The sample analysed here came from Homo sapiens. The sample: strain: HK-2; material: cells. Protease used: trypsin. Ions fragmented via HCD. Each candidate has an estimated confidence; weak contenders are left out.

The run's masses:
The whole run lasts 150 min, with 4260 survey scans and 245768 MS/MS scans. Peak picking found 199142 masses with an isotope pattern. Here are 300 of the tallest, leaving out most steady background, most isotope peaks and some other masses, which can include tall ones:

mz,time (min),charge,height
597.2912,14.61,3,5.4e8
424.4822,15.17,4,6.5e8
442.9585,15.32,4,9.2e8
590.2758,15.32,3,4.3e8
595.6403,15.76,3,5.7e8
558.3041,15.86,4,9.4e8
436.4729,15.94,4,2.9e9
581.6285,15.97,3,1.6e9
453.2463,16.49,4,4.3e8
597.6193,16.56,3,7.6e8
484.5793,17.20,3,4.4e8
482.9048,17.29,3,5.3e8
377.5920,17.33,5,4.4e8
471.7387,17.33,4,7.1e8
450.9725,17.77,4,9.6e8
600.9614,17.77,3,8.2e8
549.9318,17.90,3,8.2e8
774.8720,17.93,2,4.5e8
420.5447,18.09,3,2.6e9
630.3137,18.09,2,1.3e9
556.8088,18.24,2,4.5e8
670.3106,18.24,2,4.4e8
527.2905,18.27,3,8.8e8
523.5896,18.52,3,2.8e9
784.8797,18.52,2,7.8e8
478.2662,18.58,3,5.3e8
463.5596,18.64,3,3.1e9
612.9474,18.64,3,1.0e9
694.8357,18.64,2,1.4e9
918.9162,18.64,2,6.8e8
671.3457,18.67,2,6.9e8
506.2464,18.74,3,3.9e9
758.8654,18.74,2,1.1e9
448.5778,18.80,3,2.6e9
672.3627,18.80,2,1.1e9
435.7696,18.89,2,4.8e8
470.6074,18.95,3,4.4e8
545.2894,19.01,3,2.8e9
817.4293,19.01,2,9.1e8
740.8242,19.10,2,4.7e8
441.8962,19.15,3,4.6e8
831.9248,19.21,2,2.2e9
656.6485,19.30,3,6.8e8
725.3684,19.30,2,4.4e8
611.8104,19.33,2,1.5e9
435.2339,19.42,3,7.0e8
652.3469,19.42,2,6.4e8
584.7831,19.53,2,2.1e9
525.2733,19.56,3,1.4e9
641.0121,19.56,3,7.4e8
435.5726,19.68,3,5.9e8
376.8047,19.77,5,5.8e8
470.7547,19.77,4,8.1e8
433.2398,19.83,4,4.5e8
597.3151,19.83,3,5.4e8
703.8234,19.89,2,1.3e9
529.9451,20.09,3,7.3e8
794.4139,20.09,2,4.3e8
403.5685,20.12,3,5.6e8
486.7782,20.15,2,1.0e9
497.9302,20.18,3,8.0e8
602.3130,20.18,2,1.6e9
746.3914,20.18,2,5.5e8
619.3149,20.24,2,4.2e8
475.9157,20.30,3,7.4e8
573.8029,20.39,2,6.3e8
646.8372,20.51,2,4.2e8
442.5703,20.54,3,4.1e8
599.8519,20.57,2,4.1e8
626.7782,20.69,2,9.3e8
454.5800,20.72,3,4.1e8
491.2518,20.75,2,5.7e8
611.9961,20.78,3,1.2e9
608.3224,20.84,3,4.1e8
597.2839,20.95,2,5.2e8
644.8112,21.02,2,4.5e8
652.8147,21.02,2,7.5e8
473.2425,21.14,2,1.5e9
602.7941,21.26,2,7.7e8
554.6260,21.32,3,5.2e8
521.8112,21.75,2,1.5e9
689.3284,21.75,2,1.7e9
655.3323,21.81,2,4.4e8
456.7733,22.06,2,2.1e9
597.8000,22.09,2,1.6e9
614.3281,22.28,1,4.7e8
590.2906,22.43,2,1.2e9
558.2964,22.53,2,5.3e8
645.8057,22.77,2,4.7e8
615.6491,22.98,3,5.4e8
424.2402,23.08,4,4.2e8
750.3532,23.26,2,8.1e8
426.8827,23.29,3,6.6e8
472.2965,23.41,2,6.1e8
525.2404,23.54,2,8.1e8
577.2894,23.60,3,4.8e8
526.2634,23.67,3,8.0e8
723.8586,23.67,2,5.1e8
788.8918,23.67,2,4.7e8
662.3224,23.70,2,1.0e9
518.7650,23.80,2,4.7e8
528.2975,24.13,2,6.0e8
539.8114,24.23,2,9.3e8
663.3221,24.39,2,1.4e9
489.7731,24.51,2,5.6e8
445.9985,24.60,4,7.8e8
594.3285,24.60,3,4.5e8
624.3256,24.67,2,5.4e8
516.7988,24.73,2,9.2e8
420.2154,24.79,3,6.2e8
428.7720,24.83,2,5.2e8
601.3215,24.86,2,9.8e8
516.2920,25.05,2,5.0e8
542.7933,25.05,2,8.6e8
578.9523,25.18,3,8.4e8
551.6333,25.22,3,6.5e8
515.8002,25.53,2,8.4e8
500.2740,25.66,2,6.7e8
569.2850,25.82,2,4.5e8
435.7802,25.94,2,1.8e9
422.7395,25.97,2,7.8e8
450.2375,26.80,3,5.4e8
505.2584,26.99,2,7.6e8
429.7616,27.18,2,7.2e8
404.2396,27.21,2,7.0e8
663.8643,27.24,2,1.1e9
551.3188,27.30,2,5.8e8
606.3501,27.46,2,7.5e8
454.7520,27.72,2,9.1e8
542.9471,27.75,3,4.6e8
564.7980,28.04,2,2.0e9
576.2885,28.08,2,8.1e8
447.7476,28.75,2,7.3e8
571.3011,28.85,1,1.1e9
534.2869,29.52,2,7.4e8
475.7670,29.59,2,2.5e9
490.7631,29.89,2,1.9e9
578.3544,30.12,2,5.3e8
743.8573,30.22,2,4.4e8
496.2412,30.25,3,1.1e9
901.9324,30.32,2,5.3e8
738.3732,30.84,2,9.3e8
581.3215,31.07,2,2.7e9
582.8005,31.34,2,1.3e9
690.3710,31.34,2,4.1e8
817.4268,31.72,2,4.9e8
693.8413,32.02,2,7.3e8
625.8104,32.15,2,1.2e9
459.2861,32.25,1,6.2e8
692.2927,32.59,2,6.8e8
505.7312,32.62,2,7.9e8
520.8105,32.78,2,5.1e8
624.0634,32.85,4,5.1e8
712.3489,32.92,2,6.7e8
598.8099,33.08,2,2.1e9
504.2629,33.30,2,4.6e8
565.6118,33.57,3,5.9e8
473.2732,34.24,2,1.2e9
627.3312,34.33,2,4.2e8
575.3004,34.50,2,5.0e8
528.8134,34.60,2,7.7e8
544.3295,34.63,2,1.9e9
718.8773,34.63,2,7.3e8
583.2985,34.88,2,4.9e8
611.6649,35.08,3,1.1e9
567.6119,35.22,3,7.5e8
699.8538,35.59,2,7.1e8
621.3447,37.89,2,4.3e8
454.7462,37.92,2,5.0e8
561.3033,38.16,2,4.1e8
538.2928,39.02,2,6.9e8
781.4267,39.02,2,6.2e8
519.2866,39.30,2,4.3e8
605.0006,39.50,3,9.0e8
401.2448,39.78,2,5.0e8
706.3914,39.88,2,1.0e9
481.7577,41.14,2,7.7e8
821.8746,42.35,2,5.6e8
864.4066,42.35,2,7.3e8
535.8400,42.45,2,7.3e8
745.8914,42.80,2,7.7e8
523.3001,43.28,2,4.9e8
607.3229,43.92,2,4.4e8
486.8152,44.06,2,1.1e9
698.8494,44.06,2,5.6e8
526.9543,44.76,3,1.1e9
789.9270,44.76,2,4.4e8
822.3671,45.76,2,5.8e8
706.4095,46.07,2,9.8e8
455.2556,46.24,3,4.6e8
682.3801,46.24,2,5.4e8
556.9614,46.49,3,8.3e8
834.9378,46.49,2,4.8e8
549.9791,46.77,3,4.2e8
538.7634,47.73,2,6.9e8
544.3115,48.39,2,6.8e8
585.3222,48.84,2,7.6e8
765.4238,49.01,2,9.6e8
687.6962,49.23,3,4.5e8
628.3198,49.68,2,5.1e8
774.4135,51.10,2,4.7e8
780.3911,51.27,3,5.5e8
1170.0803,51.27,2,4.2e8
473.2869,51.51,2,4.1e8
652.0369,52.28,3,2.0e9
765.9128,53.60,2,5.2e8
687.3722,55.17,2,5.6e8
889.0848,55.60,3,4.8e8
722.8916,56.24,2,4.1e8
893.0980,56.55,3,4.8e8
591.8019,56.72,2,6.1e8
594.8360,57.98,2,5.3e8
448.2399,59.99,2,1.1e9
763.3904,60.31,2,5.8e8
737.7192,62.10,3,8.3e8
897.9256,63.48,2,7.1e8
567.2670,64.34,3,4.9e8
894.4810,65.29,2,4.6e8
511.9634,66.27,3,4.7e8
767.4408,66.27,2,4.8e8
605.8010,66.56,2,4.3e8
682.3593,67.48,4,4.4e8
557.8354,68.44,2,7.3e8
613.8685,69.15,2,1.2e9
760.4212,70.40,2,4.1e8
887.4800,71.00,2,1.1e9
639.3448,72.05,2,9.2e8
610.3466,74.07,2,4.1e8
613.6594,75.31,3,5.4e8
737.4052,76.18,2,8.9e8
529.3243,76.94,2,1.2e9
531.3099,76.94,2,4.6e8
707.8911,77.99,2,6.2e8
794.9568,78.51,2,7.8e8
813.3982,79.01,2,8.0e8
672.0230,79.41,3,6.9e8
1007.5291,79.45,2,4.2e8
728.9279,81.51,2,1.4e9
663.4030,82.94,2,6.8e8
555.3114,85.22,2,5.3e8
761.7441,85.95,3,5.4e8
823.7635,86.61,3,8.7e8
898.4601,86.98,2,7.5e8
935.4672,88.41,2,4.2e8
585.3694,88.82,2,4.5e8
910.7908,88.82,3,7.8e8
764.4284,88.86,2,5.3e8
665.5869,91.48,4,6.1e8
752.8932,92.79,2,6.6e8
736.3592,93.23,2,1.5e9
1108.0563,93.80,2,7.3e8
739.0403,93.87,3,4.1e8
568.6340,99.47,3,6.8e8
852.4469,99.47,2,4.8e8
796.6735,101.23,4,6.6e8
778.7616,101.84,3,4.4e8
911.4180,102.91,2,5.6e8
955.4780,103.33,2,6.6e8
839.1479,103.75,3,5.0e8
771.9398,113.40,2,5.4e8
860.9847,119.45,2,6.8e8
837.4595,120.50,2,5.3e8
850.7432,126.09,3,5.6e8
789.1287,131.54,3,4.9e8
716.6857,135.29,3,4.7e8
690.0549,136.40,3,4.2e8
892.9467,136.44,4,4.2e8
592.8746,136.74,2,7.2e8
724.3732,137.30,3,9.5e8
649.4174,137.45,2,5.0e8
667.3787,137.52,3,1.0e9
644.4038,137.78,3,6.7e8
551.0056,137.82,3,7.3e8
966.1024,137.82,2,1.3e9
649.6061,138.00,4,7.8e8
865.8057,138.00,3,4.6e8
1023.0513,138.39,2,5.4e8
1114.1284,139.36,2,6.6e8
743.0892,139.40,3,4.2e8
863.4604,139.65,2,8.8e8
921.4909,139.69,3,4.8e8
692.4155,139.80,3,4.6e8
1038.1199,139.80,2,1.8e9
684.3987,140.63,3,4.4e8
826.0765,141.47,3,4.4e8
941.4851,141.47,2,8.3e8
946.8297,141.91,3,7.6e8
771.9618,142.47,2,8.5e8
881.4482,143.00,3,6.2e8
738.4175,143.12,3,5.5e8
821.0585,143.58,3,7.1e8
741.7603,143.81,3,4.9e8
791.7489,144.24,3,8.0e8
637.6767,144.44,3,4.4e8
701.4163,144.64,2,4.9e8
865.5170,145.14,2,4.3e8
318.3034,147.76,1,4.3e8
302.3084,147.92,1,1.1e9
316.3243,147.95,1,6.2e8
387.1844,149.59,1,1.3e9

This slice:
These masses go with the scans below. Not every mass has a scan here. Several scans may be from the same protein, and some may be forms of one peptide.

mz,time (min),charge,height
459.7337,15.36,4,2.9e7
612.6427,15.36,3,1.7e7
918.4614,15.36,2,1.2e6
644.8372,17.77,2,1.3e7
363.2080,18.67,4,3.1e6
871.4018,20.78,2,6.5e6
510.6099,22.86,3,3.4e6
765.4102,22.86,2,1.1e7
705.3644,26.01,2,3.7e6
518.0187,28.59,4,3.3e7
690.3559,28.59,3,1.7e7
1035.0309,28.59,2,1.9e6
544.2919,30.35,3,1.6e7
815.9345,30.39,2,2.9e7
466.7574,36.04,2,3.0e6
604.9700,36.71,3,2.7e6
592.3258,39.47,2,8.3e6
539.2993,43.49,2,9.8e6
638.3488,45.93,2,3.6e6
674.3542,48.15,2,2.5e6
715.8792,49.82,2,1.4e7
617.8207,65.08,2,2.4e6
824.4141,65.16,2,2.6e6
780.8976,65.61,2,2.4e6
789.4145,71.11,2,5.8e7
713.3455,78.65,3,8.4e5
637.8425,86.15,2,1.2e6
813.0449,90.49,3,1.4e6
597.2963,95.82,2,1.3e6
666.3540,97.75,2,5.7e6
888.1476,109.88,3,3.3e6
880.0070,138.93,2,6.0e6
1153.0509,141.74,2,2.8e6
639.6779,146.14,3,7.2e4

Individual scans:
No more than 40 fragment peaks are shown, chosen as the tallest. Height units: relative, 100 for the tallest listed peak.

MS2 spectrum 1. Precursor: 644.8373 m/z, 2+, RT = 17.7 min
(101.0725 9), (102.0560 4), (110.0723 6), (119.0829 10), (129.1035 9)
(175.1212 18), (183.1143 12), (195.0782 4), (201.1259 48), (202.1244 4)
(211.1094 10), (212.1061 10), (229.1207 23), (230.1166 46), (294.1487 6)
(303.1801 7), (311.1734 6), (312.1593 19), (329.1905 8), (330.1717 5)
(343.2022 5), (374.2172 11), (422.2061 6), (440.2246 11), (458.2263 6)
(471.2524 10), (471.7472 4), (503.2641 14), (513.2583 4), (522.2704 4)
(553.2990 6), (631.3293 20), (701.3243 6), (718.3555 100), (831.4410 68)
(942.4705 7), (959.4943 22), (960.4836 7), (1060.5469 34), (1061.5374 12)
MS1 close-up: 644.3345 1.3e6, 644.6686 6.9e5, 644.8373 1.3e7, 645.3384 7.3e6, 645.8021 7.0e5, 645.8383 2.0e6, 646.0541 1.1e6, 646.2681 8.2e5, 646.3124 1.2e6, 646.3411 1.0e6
What each peak is:
101.0725 → immonium Q
102.0560 → a1
175.1212 → y1
201.1259 → a2
211.1094 → b2-H2O
212.1061 → int(TQ-H2O)
229.1207 → b2
230.1166 → int(TQ)
303.1801 → y2
312.1593 → b3-H2O
330.1717 → b3
343.2022 → int(TQL)
374.2172 → y3
440.2246 → b4-H2O
458.2263 → b4
471.2524 → y8-H2O^2
471.7472 → y8-NH3^2
503.2641 → y4
522.2704 → y9-NH3^2
553.2990 → b5-H2O
631.3293 → y5
701.3243 → y6-NH3
718.3555 → y6
831.4410 → y7
942.4705 → y8-NH3
959.4943 → y8
1060.5469 → y9
Likeliest peptide: EVTQLSQEAQR
Conf.: confident, 99%

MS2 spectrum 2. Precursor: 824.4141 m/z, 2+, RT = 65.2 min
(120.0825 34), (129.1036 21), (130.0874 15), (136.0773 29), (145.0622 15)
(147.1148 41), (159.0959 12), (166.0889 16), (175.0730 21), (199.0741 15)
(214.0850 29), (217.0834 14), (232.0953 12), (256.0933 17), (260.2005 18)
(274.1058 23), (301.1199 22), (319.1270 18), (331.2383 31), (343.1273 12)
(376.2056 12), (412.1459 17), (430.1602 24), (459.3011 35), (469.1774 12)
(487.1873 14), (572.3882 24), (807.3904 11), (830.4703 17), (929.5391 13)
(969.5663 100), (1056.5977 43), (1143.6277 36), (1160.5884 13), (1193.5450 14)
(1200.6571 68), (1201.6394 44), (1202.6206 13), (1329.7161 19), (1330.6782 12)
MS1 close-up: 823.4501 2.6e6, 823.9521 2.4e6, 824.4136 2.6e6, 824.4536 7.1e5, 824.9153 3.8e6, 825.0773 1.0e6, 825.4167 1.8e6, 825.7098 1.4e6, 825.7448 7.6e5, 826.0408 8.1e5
What each peak is:
129.1036 → y1-H2O
130.0874 → y1-NH3
145.0622 → int(SG)
147.1148 → y1
159.0959 → immonium W
175.0730 → b2
199.0741 → int(SE-H2O)
214.0850 → b3-H2O
217.0834 → int(SE)
232.0953 → b3
260.2005 → y2
274.1058 → int(GSE)
301.1199 → b4-H2O
319.1270 → b4
331.2383 → y3
430.1602 → b5-H2O
459.3011 → y4
487.1873 → b6-H2O
572.3882 → y5
969.5663 → y8
1056.5977 → y9
1143.6277 → y10
1200.6571 → y11
1329.7161 → y12
Likeliest peptide: SSGSEGSSPNWLQALK
Conf.: confident, 99%

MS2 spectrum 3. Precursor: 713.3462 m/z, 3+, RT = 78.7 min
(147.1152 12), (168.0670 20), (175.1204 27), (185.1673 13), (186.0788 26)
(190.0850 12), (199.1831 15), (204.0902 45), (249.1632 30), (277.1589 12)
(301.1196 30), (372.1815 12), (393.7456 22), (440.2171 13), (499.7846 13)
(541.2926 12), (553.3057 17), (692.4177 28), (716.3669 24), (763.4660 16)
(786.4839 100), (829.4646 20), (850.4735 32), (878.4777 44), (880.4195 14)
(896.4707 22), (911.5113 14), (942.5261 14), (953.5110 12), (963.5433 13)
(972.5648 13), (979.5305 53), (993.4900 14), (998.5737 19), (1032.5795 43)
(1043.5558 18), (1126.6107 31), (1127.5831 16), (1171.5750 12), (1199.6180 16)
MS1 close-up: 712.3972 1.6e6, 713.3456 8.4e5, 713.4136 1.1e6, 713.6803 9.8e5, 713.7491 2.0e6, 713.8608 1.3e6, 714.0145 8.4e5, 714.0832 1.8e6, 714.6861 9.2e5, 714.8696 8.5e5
What each peak is: nothing assigned
Likeliest peptide: no confident match

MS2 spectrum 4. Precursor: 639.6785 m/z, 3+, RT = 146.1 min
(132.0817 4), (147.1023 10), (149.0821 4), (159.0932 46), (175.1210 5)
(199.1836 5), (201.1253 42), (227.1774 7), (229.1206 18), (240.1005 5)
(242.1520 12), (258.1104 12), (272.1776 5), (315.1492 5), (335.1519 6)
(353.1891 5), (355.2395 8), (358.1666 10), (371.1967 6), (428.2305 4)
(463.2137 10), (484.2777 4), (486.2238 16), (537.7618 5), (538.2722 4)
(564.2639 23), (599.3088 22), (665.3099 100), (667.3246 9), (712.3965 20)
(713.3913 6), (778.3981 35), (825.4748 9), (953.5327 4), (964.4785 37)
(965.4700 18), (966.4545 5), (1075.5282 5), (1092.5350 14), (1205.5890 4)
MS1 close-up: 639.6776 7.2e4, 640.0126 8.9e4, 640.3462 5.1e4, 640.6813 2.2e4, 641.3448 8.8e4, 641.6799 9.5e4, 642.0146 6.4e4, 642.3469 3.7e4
What each peak is:
175.1210 → y1
537.7618 → y9-H2O^2
599.3088 → b6
712.3965 → b7
825.4748 → b8
1075.5282 → y9-NH3
1092.5350 → y9
Likeliest peptide: (ac)-SSTLPALLC(cam)VGLC(cam)LSQR
Conf.: probable, 90%

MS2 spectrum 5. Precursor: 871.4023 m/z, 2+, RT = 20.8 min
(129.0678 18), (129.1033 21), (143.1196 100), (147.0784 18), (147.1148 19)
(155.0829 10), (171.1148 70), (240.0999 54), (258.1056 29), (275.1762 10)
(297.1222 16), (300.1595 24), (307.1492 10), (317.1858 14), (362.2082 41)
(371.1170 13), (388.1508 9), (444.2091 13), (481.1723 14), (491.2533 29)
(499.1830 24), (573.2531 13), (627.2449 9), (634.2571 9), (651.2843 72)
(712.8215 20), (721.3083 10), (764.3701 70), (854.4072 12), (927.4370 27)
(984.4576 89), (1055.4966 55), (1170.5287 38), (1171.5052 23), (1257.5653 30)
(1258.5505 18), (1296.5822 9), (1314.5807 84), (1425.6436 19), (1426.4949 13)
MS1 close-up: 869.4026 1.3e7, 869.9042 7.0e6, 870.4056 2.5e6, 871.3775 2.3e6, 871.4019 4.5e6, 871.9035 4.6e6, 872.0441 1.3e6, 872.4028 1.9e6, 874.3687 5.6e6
What each peak is:
129.0678 → int(AG)
129.1033 → y1-H2O
143.1196 → a2
147.1148 → y1
171.1148 → b2
275.1762 → y2
300.1595 → b3
362.2082 → y3
388.1508 → int(QGSD)
491.2533 → y4
634.2571 → y5-NH3
651.2843 → y5
712.8215 → y13-H2O^2
764.3701 → y6
927.4370 → y7
984.4576 → y8
1055.4966 → y9
1170.5287 → y10
1257.5653 → y11
1314.5807 → y12
Likeliest peptide: GIEQGSDAGYLC(cam)ESQK
Conf.: confident, 99%

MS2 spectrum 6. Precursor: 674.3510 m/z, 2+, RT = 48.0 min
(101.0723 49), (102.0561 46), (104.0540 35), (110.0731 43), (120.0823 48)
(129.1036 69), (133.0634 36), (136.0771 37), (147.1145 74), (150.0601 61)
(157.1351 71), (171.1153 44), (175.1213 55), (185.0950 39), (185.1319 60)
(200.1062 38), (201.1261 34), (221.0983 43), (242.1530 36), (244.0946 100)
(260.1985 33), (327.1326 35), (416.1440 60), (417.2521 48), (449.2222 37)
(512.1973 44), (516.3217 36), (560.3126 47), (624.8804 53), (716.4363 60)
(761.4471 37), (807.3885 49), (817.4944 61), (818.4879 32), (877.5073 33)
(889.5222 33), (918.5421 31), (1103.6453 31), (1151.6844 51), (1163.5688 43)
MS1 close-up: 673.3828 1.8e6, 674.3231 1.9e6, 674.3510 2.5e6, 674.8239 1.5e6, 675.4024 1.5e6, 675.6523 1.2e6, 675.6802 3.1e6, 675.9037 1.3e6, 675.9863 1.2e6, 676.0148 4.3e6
What each peak is:
104.0540 → immonium M
129.1036 → y1-H2O
147.1145 → y1
157.1351 → a2
185.1319 → b2
200.1062 → int(AGA)
242.1530 → b3
244.0946 → int(GAD)
449.2222 → y4
807.3885 → y7
1163.5688 → y11
Likeliest peptide: IAGADINMLAAC(cam)K
Conf.: likely, 80%

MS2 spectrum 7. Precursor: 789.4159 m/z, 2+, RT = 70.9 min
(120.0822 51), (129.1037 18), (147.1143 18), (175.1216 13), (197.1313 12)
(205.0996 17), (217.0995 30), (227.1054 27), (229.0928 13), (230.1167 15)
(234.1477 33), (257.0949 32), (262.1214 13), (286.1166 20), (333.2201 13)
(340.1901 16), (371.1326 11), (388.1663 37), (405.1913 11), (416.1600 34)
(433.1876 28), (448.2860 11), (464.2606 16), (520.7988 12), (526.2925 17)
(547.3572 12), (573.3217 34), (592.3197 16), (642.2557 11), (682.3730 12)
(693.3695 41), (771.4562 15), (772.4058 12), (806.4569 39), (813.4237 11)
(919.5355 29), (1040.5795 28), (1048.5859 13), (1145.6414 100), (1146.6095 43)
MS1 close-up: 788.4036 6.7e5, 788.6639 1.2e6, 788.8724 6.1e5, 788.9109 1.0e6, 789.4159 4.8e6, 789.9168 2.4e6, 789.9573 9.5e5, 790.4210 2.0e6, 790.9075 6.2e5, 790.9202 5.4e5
What each peak is:
120.0822 → immonium F
129.1037 → y1-H2O
147.1143 → y1
205.0996 → b2
227.1054 → int(PE)
230.1167 → int(TQ)
234.1477 → y2
262.1214 → b3
286.1166 → int(GGGN)
333.2201 → y3
340.1901 → int(PEL)
405.1913 → a5
416.1600 → b5-NH3
433.1876 → b5
464.2606 → y4
573.3217 → y10^2
592.3197 → y5
642.2557 → b7-NH3
693.3695 → y6
806.4569 → y7
919.5355 → y8
1048.5859 → y9
1145.6414 → y10
Likeliest peptide: FGGGNPELLTQMVSK
Conf.: confident, 99%

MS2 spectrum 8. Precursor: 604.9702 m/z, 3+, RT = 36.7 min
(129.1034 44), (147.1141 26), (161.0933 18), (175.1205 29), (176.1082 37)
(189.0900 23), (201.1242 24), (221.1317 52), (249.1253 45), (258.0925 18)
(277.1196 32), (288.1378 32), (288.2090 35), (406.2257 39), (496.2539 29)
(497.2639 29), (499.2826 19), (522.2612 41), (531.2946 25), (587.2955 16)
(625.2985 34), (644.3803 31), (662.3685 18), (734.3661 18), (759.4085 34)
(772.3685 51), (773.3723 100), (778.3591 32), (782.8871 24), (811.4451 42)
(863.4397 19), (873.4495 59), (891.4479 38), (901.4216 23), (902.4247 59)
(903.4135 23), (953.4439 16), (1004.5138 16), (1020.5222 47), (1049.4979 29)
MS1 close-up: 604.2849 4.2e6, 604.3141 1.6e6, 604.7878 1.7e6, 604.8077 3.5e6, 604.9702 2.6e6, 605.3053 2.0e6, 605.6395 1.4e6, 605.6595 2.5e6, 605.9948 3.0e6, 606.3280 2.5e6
What each peak is:
129.1034 → y1-H2O
147.1141 → y1
221.1317 → a2
249.1253 → b2
522.2612 → y14^3
734.3661 → y13^2
782.8871 → y14^2
953.4439 → y9
Likeliest peptide: FTPC(cam)QLLADHANSPNK
Conf.: likely, 75%

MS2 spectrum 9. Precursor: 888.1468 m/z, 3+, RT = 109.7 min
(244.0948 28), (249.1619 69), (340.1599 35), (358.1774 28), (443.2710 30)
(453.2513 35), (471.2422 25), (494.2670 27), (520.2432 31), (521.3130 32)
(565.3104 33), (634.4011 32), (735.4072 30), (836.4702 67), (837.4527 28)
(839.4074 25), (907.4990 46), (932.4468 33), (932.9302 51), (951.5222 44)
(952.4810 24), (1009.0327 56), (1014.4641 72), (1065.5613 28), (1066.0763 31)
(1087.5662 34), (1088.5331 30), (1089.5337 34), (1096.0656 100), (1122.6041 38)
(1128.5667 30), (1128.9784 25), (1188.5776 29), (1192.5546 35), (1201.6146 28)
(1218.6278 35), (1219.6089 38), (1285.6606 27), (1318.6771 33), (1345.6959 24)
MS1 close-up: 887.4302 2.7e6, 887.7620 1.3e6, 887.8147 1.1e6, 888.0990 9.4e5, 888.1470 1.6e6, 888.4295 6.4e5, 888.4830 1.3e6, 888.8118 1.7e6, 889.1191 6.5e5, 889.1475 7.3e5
What each peak is: nothing assigned
Likeliest peptide: none found

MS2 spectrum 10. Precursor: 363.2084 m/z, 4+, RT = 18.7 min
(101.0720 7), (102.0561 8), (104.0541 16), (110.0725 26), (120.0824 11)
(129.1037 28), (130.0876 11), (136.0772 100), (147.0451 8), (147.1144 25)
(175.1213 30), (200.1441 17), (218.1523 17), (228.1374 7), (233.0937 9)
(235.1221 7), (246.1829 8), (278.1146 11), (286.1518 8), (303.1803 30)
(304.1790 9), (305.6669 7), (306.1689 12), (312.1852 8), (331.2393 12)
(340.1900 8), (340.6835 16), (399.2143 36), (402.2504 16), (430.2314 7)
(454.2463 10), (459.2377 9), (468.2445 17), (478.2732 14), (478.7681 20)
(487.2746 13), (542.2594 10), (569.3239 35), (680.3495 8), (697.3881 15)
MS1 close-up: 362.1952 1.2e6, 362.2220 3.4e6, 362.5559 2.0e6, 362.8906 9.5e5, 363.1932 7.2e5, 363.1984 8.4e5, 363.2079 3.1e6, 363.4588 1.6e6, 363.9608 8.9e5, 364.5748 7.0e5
What each peak is:
101.0720 → immonium Q
110.0725 → immonium H
175.1213 → y1
286.1518 → y2-NH3
303.1803 → y2
402.2504 → y3
459.2377 → b9-H2O^2
468.2445 → b9^2
Likeliest peptide: GDAHLRPTSLVQR
Conf.: probable, 90%

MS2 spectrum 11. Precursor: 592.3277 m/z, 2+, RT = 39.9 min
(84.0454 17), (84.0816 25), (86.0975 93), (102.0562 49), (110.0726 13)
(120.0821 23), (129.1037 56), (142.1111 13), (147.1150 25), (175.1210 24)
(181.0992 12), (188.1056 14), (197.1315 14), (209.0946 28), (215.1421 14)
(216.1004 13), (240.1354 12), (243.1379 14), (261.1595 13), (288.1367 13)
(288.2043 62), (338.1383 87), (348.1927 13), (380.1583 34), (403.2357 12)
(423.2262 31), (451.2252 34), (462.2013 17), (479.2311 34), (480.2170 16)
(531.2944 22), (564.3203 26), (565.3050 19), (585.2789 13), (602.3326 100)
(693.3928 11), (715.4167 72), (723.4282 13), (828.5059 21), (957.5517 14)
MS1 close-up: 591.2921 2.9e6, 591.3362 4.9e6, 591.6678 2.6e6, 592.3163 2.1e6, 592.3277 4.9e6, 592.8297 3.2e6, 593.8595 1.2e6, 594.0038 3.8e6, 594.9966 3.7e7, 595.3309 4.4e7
What each peak is:
84.0454 → immonium E-H2O
86.0975 → immonium L/I
102.0562 → a1
175.1210 → y1
209.0946 → b2-H2O
215.1421 → int(EL-CO)
243.1379 → int(EL)
288.2043 → y2
338.1383 → b3-H2O
403.2357 → y3
451.2252 → b4-H2O
531.2944 → y4
602.3326 → y5
715.4167 → y6
828.5059 → y7
957.5517 → y8
Likeliest peptide: EPELLAQDIR
Conf.: confident, 99%

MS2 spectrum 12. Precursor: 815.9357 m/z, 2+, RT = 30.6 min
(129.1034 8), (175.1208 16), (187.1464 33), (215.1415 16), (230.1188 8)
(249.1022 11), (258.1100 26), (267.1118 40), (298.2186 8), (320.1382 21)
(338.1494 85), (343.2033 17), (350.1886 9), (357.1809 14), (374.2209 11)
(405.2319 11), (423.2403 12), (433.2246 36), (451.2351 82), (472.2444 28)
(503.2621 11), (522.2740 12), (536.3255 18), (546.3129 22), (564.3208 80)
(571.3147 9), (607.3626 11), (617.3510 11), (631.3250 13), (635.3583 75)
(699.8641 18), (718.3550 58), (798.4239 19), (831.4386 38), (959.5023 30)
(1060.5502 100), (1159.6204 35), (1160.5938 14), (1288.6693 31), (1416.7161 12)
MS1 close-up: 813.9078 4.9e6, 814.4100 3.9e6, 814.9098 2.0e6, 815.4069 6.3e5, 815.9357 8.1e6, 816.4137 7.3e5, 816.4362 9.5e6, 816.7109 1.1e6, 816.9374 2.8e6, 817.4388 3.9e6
Against scan 1, the neutral mass is about 342.20 Da heavier. The peaks in common include scan 1's y1, y3, y4, y5, y6, y7, y8 and y9. Shifted by that mass: scan 1's b2 to 571.3147 (b5 here).
What each peak is:
175.1208 → y1
187.1464 → a2
215.1415 → b2
258.1100 → int(QE)
343.2033 → b3
357.1809 → int(QEV)
374.2209 → y3
472.2444 → b4
503.2621 → y4
571.3147 → b5
631.3250 → y5
699.8641 → y12-H2O^2
718.3550 → y6
831.4386 → y7
959.5023 → y8
1060.5502 → y9
1159.6204 → y10
1288.6693 → y11
1416.7161 → y12
Likeliest peptide: TLQEVTQLSQEAQR
Conf.: confident, 99%

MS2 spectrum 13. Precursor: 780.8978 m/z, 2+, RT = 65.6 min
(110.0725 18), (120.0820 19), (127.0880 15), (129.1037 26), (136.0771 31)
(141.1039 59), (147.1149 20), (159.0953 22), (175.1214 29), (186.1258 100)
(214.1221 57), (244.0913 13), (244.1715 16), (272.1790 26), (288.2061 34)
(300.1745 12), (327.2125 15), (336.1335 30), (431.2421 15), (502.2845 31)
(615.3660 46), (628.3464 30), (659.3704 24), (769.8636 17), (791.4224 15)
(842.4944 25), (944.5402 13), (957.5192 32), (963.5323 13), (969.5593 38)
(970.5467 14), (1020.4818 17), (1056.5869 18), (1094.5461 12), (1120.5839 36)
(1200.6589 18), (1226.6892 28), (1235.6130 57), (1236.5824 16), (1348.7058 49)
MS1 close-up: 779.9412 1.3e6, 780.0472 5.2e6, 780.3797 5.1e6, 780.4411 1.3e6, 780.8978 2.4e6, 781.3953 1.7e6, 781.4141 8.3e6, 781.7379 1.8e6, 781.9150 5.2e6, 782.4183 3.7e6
Compared with scan 2, this peptide measures about 87.03 Da lighter. Recurring here: scan 2's y1, y8, y9 and y11.
What each peak is:
129.1037 → y1-H2O
147.1149 → y1
969.5593 → y8
1056.5869 → y9
1200.6589 → y11
Likeliest peptide: SGSEGSSPNWLQALK
Conf.: likely, 70%

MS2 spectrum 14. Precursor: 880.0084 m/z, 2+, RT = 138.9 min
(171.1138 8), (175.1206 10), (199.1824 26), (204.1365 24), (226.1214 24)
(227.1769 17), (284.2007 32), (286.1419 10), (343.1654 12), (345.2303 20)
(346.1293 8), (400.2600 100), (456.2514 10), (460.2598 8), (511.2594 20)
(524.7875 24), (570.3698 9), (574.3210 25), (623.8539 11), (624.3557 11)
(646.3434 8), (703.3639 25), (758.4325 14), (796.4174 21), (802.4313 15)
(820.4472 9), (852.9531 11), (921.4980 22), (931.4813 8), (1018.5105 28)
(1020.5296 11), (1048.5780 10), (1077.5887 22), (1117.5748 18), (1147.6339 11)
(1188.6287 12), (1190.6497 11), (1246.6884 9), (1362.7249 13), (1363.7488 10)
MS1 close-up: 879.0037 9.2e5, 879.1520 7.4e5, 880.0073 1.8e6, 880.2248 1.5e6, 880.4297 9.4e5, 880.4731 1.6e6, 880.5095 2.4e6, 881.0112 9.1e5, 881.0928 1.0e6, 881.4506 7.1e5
What each peak is:
171.1138 → int(LG)
199.1824 → a2
204.1365 → y2
227.1769 → b2
284.2007 → b3
286.1419 → int(LGD)
343.1654 → int(GLGD)
400.2600 → y4
570.3698 → y6
758.4325 → y8
921.4980 → y9
1077.5887 → y11
1362.7249 → y14
Likeliest peptide: ILGLGDLGVYGMGIPVGK
Conf.: confident, 99%

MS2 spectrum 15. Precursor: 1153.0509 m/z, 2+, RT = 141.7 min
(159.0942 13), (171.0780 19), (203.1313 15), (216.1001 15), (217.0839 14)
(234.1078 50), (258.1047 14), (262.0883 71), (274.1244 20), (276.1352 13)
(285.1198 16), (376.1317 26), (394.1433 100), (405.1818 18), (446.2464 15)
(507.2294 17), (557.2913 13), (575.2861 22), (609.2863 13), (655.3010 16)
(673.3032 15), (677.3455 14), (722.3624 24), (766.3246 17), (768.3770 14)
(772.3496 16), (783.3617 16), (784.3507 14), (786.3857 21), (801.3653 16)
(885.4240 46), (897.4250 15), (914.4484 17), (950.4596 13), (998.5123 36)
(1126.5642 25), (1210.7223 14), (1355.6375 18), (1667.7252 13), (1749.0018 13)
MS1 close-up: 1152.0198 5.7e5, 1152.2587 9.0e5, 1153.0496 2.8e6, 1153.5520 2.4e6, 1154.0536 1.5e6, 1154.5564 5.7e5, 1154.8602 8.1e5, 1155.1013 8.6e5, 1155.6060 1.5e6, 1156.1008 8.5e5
What each peak is:
159.0942 → immonium W
216.1001 → y2-H2O
217.0839 → y2-NH3
234.1078 → y2
262.0883 → int(C(cam)T)
274.1244 → int(IC(cam))
276.1352 → int(FQ)
376.1317 → y3-H2O
394.1433 → y3
405.1818 → int(FQE)
446.2464 → b4
507.2294 → y4
575.2861 → b5
722.3624 → b6
885.4240 → b7
950.4596 → y8
998.5123 → b8
1126.5642 → b9
1355.6375 → b12
Likeliest peptide: LGFQEFYIQGGDWGSLIC(cam)TN
Conf.: confident, 99%

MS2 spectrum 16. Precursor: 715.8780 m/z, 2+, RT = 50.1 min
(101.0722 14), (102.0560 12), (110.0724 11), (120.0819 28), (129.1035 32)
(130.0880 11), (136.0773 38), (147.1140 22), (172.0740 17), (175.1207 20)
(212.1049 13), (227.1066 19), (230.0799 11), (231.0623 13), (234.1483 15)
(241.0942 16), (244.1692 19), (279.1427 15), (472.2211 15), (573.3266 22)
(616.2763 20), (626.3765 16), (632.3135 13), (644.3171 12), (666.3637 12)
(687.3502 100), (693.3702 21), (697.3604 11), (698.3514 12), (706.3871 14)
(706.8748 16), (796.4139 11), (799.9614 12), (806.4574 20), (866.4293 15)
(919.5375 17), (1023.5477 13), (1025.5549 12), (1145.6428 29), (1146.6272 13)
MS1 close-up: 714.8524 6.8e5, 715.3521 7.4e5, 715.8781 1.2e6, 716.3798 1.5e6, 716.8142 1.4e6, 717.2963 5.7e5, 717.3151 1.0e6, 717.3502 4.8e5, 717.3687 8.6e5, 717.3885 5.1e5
Compared with scan 7, this peptide measures about 147.08 Da lighter. The peaks in common include that scan's y1, y2, y6, y7, y8, y10 and y10^2.
What each peak is:
101.0722 → immonium Q
102.0560 → immonium E
129.1035 → y1-H2O
130.0880 → y1-NH3
147.1140 → y1
172.0740 → b3
234.1483 → y2
573.3266 → y10^2
693.3702 → y6
706.8748 → precursor-H2O^2
806.4574 → y7
919.5375 → y8
1145.6428 → y10
Likeliest peptide: GGGNPELLTQMVSK
Conf.: confident, 99%

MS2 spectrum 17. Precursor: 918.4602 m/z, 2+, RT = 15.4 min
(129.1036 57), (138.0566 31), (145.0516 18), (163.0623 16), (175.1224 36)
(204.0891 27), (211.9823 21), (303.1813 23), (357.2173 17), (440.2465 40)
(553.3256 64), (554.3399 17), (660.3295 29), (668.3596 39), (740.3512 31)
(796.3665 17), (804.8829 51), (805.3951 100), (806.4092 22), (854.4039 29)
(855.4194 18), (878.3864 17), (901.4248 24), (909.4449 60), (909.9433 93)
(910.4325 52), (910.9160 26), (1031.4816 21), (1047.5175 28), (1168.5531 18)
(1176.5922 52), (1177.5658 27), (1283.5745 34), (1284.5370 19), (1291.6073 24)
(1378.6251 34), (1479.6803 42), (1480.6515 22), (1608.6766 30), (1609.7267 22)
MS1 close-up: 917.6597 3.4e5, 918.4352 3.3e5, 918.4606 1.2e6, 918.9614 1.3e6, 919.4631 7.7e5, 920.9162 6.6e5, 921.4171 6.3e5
What each peak is:
175.1224 → y1
303.1813 → y2
357.2173 → b3
440.2465 → b4-H2O
553.3256 → y4
660.3295 → b6
668.3596 → y5
740.3512 → y12^2
796.3665 → y13-NH3^2
805.3951 → y6
854.4039 → y14^2
909.4449 → precursor-H2O^2
909.9433 → precursor-NH3^2
1031.4816 → b9
1047.5175 → y8
1168.5531 → b10
1176.5922 → y9
1283.5745 → b11
1291.6073 → y10
1378.6251 → y11
1479.6803 → y12
Likeliest peptide: KVETSDEEIHDLHQR
Conf.: confident, 99%

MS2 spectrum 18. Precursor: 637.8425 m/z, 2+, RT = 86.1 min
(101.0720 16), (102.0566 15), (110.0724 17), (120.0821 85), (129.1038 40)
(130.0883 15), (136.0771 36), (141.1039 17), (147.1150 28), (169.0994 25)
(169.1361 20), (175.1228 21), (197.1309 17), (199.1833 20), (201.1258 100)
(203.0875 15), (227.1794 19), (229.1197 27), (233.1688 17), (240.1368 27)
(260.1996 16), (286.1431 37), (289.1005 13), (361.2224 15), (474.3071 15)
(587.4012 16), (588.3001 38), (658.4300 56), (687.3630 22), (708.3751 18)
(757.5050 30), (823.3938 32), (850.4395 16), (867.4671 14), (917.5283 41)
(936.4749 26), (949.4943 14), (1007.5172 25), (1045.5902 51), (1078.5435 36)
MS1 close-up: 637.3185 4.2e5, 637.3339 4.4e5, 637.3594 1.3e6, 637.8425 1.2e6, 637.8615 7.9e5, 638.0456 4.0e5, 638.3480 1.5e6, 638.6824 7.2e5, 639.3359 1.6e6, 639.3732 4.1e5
What each peak is:
169.1361 → a2
175.1228 → y1
197.1309 → b2
588.3001 → y11^2
708.3751 → y6
823.3938 → y7
936.4749 → y8
1007.5172 → y9
1078.5435 → y10
Likeliest peptide: VPAALDMMLTGR
Conf.: probable, 90%

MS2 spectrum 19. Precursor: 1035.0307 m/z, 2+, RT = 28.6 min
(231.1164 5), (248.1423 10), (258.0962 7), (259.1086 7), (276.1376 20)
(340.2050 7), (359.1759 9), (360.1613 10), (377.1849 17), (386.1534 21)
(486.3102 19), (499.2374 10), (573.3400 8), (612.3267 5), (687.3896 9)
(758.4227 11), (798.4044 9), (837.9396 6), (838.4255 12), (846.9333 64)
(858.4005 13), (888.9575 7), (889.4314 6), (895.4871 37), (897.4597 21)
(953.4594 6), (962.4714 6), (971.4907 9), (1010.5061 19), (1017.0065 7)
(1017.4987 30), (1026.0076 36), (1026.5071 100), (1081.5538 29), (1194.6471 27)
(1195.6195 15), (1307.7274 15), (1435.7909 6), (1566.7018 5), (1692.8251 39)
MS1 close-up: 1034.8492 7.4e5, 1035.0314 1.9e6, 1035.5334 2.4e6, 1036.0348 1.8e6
What each peak is:
248.1423 → a2
259.1086 → b2-NH3
276.1376 → b2
359.1759 → b3-H2O
360.1613 → b3-NH3
377.1849 → b3
386.1534 → int(PC(cam)Q)
486.3102 → y4
499.2374 → int(PC(cam)QL)
573.3400 → y5
612.3267 → int(PC(cam)QLL)
687.3896 → y6
758.4227 → y7
798.4044 → y14^2
837.9396 → y15-H2O^2
838.4255 → y15-NH3^2
846.9333 → y15^2
858.4005 → b7-NH3
888.9575 → y16-NH3^2
895.4871 → y8
897.4597 → y16^2
953.4594 → b17-NH3^2
962.4714 → y17-NH3^2
971.4907 → b8-NH3
1010.5061 → y9
1026.0076 → precursor-H2O^2
1026.5071 → precursor-NH3^2
1081.5538 → y10
1194.6471 → y11
1307.7274 → y12
1435.7909 → y13
1566.7018 → b14-NH3
1692.8251 → y15
Likeliest peptide: QFTPC(cam)QLLADHANSPNKK
Conf.: confident, 99%

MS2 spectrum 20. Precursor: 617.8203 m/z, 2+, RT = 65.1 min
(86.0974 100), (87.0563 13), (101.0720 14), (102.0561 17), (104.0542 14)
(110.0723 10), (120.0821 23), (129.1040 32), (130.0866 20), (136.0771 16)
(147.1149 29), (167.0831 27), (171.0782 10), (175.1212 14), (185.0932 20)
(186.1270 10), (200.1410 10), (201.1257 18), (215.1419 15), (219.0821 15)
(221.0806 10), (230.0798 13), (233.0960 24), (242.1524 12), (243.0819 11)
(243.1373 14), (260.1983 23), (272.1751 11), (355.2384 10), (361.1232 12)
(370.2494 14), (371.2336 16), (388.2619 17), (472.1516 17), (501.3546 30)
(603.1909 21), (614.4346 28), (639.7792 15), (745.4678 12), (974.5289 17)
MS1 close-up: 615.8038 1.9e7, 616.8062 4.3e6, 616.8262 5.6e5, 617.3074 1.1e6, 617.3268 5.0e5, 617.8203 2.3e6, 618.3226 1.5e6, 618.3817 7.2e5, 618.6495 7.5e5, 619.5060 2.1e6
What each peak is:
86.0974 → immonium L/I
87.0563 → immonium N
101.0720 → immonium Q
102.0561 → a1
104.0542 → immonium M
129.1040 → y1-H2O
130.0866 → y1-NH3
147.1149 → y1
230.0798 → int(DN)
233.0960 → a2
242.1524 → int(IQ)
243.0819 → b2-H2O
260.1983 → y2
355.2384 → int(LIQ)
361.1232 → int(MDN)
370.2494 → y3-H2O
371.2336 → y3-NH3
388.2619 → y3
472.1516 → b4-H2O
603.1909 → b5-H2O
614.4346 → y5
745.4678 → y6
974.5289 → y8
Likeliest peptide: EMDNMLIQIK
Conf.: confident, 99%

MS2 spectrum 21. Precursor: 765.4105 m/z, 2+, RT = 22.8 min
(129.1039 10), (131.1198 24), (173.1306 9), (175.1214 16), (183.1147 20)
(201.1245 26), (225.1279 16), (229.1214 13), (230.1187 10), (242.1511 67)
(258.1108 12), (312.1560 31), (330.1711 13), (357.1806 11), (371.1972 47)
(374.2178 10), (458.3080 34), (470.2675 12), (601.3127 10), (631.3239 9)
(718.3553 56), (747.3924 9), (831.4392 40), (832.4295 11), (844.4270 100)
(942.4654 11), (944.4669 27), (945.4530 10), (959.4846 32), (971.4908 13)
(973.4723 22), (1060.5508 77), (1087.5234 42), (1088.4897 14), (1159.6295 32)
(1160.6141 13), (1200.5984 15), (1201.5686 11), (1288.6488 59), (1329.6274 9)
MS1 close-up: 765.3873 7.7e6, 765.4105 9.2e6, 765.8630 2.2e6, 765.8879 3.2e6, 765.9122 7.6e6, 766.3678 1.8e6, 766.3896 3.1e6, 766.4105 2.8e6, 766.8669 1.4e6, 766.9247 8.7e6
Compared with scan 12, the neutral mass is about 101.05 Da lighter. Recurring here: scan 12's y3, y5, y6, y7, y8, y9, y10 and y11. Moved by the same mass: that scan's b3 to 242.1511 (b2 here), b4 to 371.1972 (b3 here), b5 to 470.2675 (b4 here).
What each peak is:
173.1306 → int(VT-CO)
175.1214 → y1
183.1147 → int(VT-H2O)
201.1245 → int(VT)
225.1279 → b2-NH3
229.1214 → int(EV)
242.1511 → b2
258.1108 → int(QE)
312.1560 → int(EVT-H2O)
330.1711 → int(EVT)
357.1806 → int(QEV)
371.1972 → b3
374.2178 → y3
470.2675 → b4
631.3239 → y5
718.3553 → y6
831.4392 → y7
942.4654 → y8-NH3
959.4846 → y8
1060.5508 → y9
1159.6295 → y10
1288.6488 → y11
Likeliest peptide: LQEVTQLSQEAQR
Conf.: confident, 99%

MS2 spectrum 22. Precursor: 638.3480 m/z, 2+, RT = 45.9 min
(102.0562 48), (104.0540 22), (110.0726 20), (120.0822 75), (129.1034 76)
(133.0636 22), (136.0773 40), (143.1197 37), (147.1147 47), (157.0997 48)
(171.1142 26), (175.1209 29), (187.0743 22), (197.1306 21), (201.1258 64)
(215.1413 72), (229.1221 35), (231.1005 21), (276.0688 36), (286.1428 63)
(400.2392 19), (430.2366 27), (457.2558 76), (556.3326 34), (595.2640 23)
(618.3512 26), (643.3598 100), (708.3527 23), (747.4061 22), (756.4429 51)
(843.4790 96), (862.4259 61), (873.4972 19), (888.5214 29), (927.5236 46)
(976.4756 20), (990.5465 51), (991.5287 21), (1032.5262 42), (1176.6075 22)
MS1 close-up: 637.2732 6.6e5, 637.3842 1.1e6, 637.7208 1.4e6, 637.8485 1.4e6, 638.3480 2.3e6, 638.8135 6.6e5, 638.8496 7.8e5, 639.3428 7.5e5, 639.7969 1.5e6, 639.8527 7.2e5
What each peak is:
102.0562 → immonium E
120.0822 → immonium F
129.1034 → a2
157.0997 → b2
175.1209 → y1
187.0743 → int(GE)
201.1258 → int(SL)
286.1428 → b3
400.2392 → y3
457.2558 → y4
556.3326 → y5
643.3598 → y6
756.4429 → y7
843.4790 → y8
990.5465 → y9
1176.6075 → y11
Likeliest peptide: VGEFSLSVGPQR
Conf.: confident, 99%

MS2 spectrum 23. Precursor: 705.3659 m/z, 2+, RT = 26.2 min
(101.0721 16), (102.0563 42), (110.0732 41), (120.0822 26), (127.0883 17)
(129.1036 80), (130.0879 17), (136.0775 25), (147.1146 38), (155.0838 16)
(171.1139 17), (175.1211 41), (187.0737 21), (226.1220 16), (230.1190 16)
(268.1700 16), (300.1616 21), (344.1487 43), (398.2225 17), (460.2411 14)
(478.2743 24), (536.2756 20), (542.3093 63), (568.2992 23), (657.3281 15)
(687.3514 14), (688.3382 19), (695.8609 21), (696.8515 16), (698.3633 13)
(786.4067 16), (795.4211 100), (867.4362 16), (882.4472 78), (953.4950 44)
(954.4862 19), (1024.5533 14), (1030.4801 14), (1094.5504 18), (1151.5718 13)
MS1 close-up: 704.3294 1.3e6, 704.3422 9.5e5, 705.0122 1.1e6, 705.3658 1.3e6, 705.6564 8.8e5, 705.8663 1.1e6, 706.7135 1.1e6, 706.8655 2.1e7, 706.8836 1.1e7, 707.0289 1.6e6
What each peak is:
175.1211 → y1
344.1487 → b3
696.8515 → precursor-NH3^2
698.3633 → y8
795.4211 → y9
882.4472 → y10
953.4950 → y11
Likeliest peptide: DDLLASPPPSGGGAR
Conf.: probable, 90%

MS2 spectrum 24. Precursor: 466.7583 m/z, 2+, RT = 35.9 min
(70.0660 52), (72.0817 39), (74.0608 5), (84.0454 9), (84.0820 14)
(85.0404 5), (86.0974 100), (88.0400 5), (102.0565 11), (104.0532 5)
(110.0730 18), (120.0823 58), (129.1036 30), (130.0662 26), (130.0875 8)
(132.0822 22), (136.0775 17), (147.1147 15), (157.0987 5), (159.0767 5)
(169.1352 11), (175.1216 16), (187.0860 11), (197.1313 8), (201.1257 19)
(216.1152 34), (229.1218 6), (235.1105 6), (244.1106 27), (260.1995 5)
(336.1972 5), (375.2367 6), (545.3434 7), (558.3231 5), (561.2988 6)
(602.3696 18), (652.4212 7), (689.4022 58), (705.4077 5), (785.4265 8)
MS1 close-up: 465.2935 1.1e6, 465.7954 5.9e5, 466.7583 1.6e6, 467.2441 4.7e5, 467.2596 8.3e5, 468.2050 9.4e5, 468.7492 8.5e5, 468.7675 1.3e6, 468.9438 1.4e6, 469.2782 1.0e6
What each peak is:
86.0974 → immonium L/I
175.1216 → y1
216.1152 → a2
244.1106 → b2
336.1972 → y7-H2O^2
375.2367 → y3
545.3434 → y5
602.3696 → y6
689.4022 → y7
Likeliest peptide: GWSGGLSLR
Conf.: confident, 99%

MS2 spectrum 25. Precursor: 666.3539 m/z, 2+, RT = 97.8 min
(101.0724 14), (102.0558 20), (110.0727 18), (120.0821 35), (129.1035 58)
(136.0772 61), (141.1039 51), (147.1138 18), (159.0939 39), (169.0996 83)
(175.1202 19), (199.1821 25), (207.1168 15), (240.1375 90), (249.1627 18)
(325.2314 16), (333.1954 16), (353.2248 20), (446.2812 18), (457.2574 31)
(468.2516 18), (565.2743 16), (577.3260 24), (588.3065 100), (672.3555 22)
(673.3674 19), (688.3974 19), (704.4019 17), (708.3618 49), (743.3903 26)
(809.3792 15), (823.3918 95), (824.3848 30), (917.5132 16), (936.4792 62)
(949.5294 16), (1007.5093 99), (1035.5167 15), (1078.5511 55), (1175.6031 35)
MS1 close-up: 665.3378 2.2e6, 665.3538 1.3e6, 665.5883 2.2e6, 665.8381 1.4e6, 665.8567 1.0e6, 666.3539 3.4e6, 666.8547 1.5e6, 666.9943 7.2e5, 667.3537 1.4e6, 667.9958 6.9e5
Relative to scan 18, this peptide measures about 57.02 Da heavier. Shared peaks include that scan's y1, y6, y7, y8, y9, y10 and y11^2.
What each peak is:
129.1035 → a2
141.1039 → int(PA-CO)
169.0996 → int(PA)
175.1202 → y1
240.1375 → int(PAA)
333.1954 → y3
353.2248 → int(PAAL)
446.2812 → y4
468.2516 → int(PAALD)
577.3260 → y5
588.3065 → y11^2
708.3618 → y6
823.3918 → y7
936.4792 → y8
1007.5093 → y9
1078.5511 → y10
1175.6031 → y11
Likeliest peptide: GVPAALDMMLTGR
Conf.: confident, 99%

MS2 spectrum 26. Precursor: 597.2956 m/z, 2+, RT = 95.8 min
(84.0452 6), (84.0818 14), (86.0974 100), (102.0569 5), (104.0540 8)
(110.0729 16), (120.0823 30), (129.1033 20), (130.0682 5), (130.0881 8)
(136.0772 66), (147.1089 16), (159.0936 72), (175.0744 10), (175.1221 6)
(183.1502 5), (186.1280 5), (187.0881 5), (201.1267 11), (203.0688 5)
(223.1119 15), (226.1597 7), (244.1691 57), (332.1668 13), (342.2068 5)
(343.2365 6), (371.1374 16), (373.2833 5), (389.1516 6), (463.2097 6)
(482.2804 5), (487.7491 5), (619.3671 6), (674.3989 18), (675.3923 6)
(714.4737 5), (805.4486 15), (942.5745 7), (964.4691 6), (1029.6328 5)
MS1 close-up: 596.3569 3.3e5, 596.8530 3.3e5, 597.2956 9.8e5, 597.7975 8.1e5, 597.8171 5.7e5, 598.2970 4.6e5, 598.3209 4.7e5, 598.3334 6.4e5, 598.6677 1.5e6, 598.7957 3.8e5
What each peak is:
84.0818 → immonium K-NH3
86.0974 → immonium L/I
104.0540 → immonium M
129.1033 → y1-H2O
130.0881 → y1-NH3
159.0936 → immonium W
175.0744 → a2
201.1267 → int(SI)
203.0688 → b2
226.1597 → y2-H2O
244.1691 → y2
332.1668 → int(MSI)
343.2365 → y3
371.1374 → b3-H2O
389.1516 → b3
463.2097 → int(MSIM)
487.7491 → y8-NH3^2
674.3989 → y6
805.4486 → y7
Likeliest peptide: DSWMSIMVPK
Conf.: confident, 99%

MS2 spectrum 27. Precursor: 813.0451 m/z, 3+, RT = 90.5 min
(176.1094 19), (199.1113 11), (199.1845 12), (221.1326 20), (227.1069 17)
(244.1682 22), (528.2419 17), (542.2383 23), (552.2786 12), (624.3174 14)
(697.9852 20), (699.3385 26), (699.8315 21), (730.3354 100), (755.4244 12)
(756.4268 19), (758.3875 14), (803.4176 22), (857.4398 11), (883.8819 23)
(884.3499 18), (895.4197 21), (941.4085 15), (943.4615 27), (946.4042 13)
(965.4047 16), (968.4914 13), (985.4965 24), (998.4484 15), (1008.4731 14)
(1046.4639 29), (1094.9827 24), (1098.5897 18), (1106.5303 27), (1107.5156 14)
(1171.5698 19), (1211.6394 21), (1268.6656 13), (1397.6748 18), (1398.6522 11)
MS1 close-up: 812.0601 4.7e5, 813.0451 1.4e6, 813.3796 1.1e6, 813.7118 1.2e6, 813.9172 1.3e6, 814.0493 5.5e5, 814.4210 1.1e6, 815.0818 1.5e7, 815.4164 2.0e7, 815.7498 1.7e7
What each peak is:
221.1326 → a2
697.9852 → y17^3
730.3354 → y18^3
941.4085 → y15^2
943.4615 → y8
1046.4639 → y17^2
1094.9827 → y18^2
1106.5303 → y9
Likeliest peptide: FTPPLEDSC(cam)FHYGFN(deam)SNYLK
Conf.: possible, 40%
Other candidates: FTPPLEDSC(cam)FHYGFNSN(deam)YLK - unlikely, 35%

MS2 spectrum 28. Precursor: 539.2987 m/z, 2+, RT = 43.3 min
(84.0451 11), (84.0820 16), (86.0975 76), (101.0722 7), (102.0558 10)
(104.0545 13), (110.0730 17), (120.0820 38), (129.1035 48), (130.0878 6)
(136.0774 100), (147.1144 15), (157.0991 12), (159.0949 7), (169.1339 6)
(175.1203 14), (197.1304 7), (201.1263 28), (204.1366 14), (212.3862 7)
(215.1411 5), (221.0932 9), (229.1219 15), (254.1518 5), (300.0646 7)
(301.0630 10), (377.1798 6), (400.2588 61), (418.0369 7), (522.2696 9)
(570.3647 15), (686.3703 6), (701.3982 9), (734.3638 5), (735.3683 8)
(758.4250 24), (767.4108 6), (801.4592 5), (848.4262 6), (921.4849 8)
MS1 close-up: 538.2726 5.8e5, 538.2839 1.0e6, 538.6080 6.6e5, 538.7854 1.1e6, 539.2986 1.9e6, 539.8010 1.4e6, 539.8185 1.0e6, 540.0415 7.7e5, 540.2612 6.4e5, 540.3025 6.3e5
Against scan 14, this peptide measures about 681.42 Da lighter. Recurring here: scan 14's y2, y4, y6, y8 and y9.
What each peak is:
84.0820 → immonium K-NH3
86.0975 → immonium L/I
104.0545 → immonium M
129.1035 → a2
130.0878 → y1-NH3
136.0774 → immonium Y
147.1144 → y1
157.0991 → b2
169.1339 → int(PV-CO)
197.1304 → int(PV)
204.1366 → y2
221.0932 → int(YG)
254.1518 → int(PVG)
377.1798 → b4
400.2588 → y4
570.3647 → y6
701.3982 → y7
758.4250 → y8
921.4849 → y9
Likeliest peptide: GVYGMGIPVGK
Conf.: confident, 99%

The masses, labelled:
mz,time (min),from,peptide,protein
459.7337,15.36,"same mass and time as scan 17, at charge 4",KVETSDEEIHDLHQR,EPHX1
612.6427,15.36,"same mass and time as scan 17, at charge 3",KVETSDEEIHDLHQR,EPHX1
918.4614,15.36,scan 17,KVETSDEEIHDLHQR,EPHX1
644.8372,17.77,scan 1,EVTQLSQEAQR,HADHA
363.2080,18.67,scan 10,GDAHLRPTSLVQR,TNKS1BP1
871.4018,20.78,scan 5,GIEQGSDAGYLC(cam)ESQK,HADHA
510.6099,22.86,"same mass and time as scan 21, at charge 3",LQEVTQLSQEAQR,HADHA
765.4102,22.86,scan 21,LQEVTQLSQEAQR,HADHA
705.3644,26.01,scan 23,DDLLASPPPSGGGAR,TNKS1BP1
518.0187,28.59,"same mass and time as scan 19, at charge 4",QFTPC(cam)QLLADHANSPNKK,HADHA
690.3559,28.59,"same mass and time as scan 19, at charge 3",QFTPC(cam)QLLADHANSPNKK,HADHA
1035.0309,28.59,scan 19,QFTPC(cam)QLLADHANSPNKK,HADHA
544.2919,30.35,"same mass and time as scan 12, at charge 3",TLQEVTQLSQEAQR,HADHA
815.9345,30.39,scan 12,TLQEVTQLSQEAQR,HADHA
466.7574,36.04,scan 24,GWSGGLSLR,TNKS1BP1
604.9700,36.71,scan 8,FTPC(cam)QLLADHANSPNK (uncertain),"HADHA, if the peptide is right"
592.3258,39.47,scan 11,EPELLAQDIR,EPHX1
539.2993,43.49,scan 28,GVYGMGIPVGK,ME2
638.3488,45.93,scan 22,VGEFSLSVGPQR,TNKS1BP1
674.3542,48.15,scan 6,IAGADINMLAAC(cam)K (uncertain),"HADHA, if the peptide is right"
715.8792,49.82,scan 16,GGGNPELLTQMVSK,HADHA
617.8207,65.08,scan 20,EMDNMLIQIK,MRFAP1 (or a close relative)
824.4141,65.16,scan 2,SSGSEGSSPNWLQALK,TNKS1BP1
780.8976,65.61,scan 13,SGSEGSSPNWLQALK (uncertain),"TNKS1BP1, if the peptide is right"
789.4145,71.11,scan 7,FGGGNPELLTQMVSK,HADHA
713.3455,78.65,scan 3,not assigned,-
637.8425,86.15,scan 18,VPAALDMMLTGR,HADHA
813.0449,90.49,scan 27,FTPPLEDSC(cam)FHYGFN(deam)SNYLK (only a guess),"EPHX1, if the peptide is right"
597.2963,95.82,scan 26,DSWMSIMVPK,SERPINE2
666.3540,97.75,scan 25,GVPAALDMMLTGR,HADHA
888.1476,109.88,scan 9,not assigned,-
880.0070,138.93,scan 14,ILGLGDLGVYGMGIPVGK,ME2
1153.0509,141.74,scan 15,LGFQEFYIQGGDWGSLIC(cam)TN,EPHX1
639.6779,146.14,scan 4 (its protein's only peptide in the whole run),(ac)-SSTLPALLC(cam)VGLC(cam)LSQR,NCR1 (rests on one peptide)

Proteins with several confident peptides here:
- Scans 1, 5, 7, 12, 16, 18, 19, 21 and 25: 9 peptides of Trifunctional enzyme subunit alpha, mitochondrial (HADHA, P40939). These scans cover residues 112-125, 193-205, 311-326, 611-625 and 743-760 of its 763 residues. Scans 6 and 8 may belong here too.
- Scans 2, 10, 22, 23 and 24: 5 peptides of 182 kDa tankyrase-1-binding protein (TNKS1BP1, Q9C0C2). These scans cover residues 414-426, 686-700, 1087-1098, 1193-1201 and 1708-1723 of its 1729 residues. Scan 13 may belong here too.
- Scans 11, 15 and 17: 3 peptides of Epoxide hydrolase 1 (EPHX1, P07099). These scans cover residues 52-66, 215-234 and 437-446 of its 455 residues. Scan 27 may belong here too.
- Scans 14 and 28: 2 peptides of NAD-dependent malic enzyme, mitochondrial (ME2, P23368). These scans cover residues 166-183 of its 584 residues.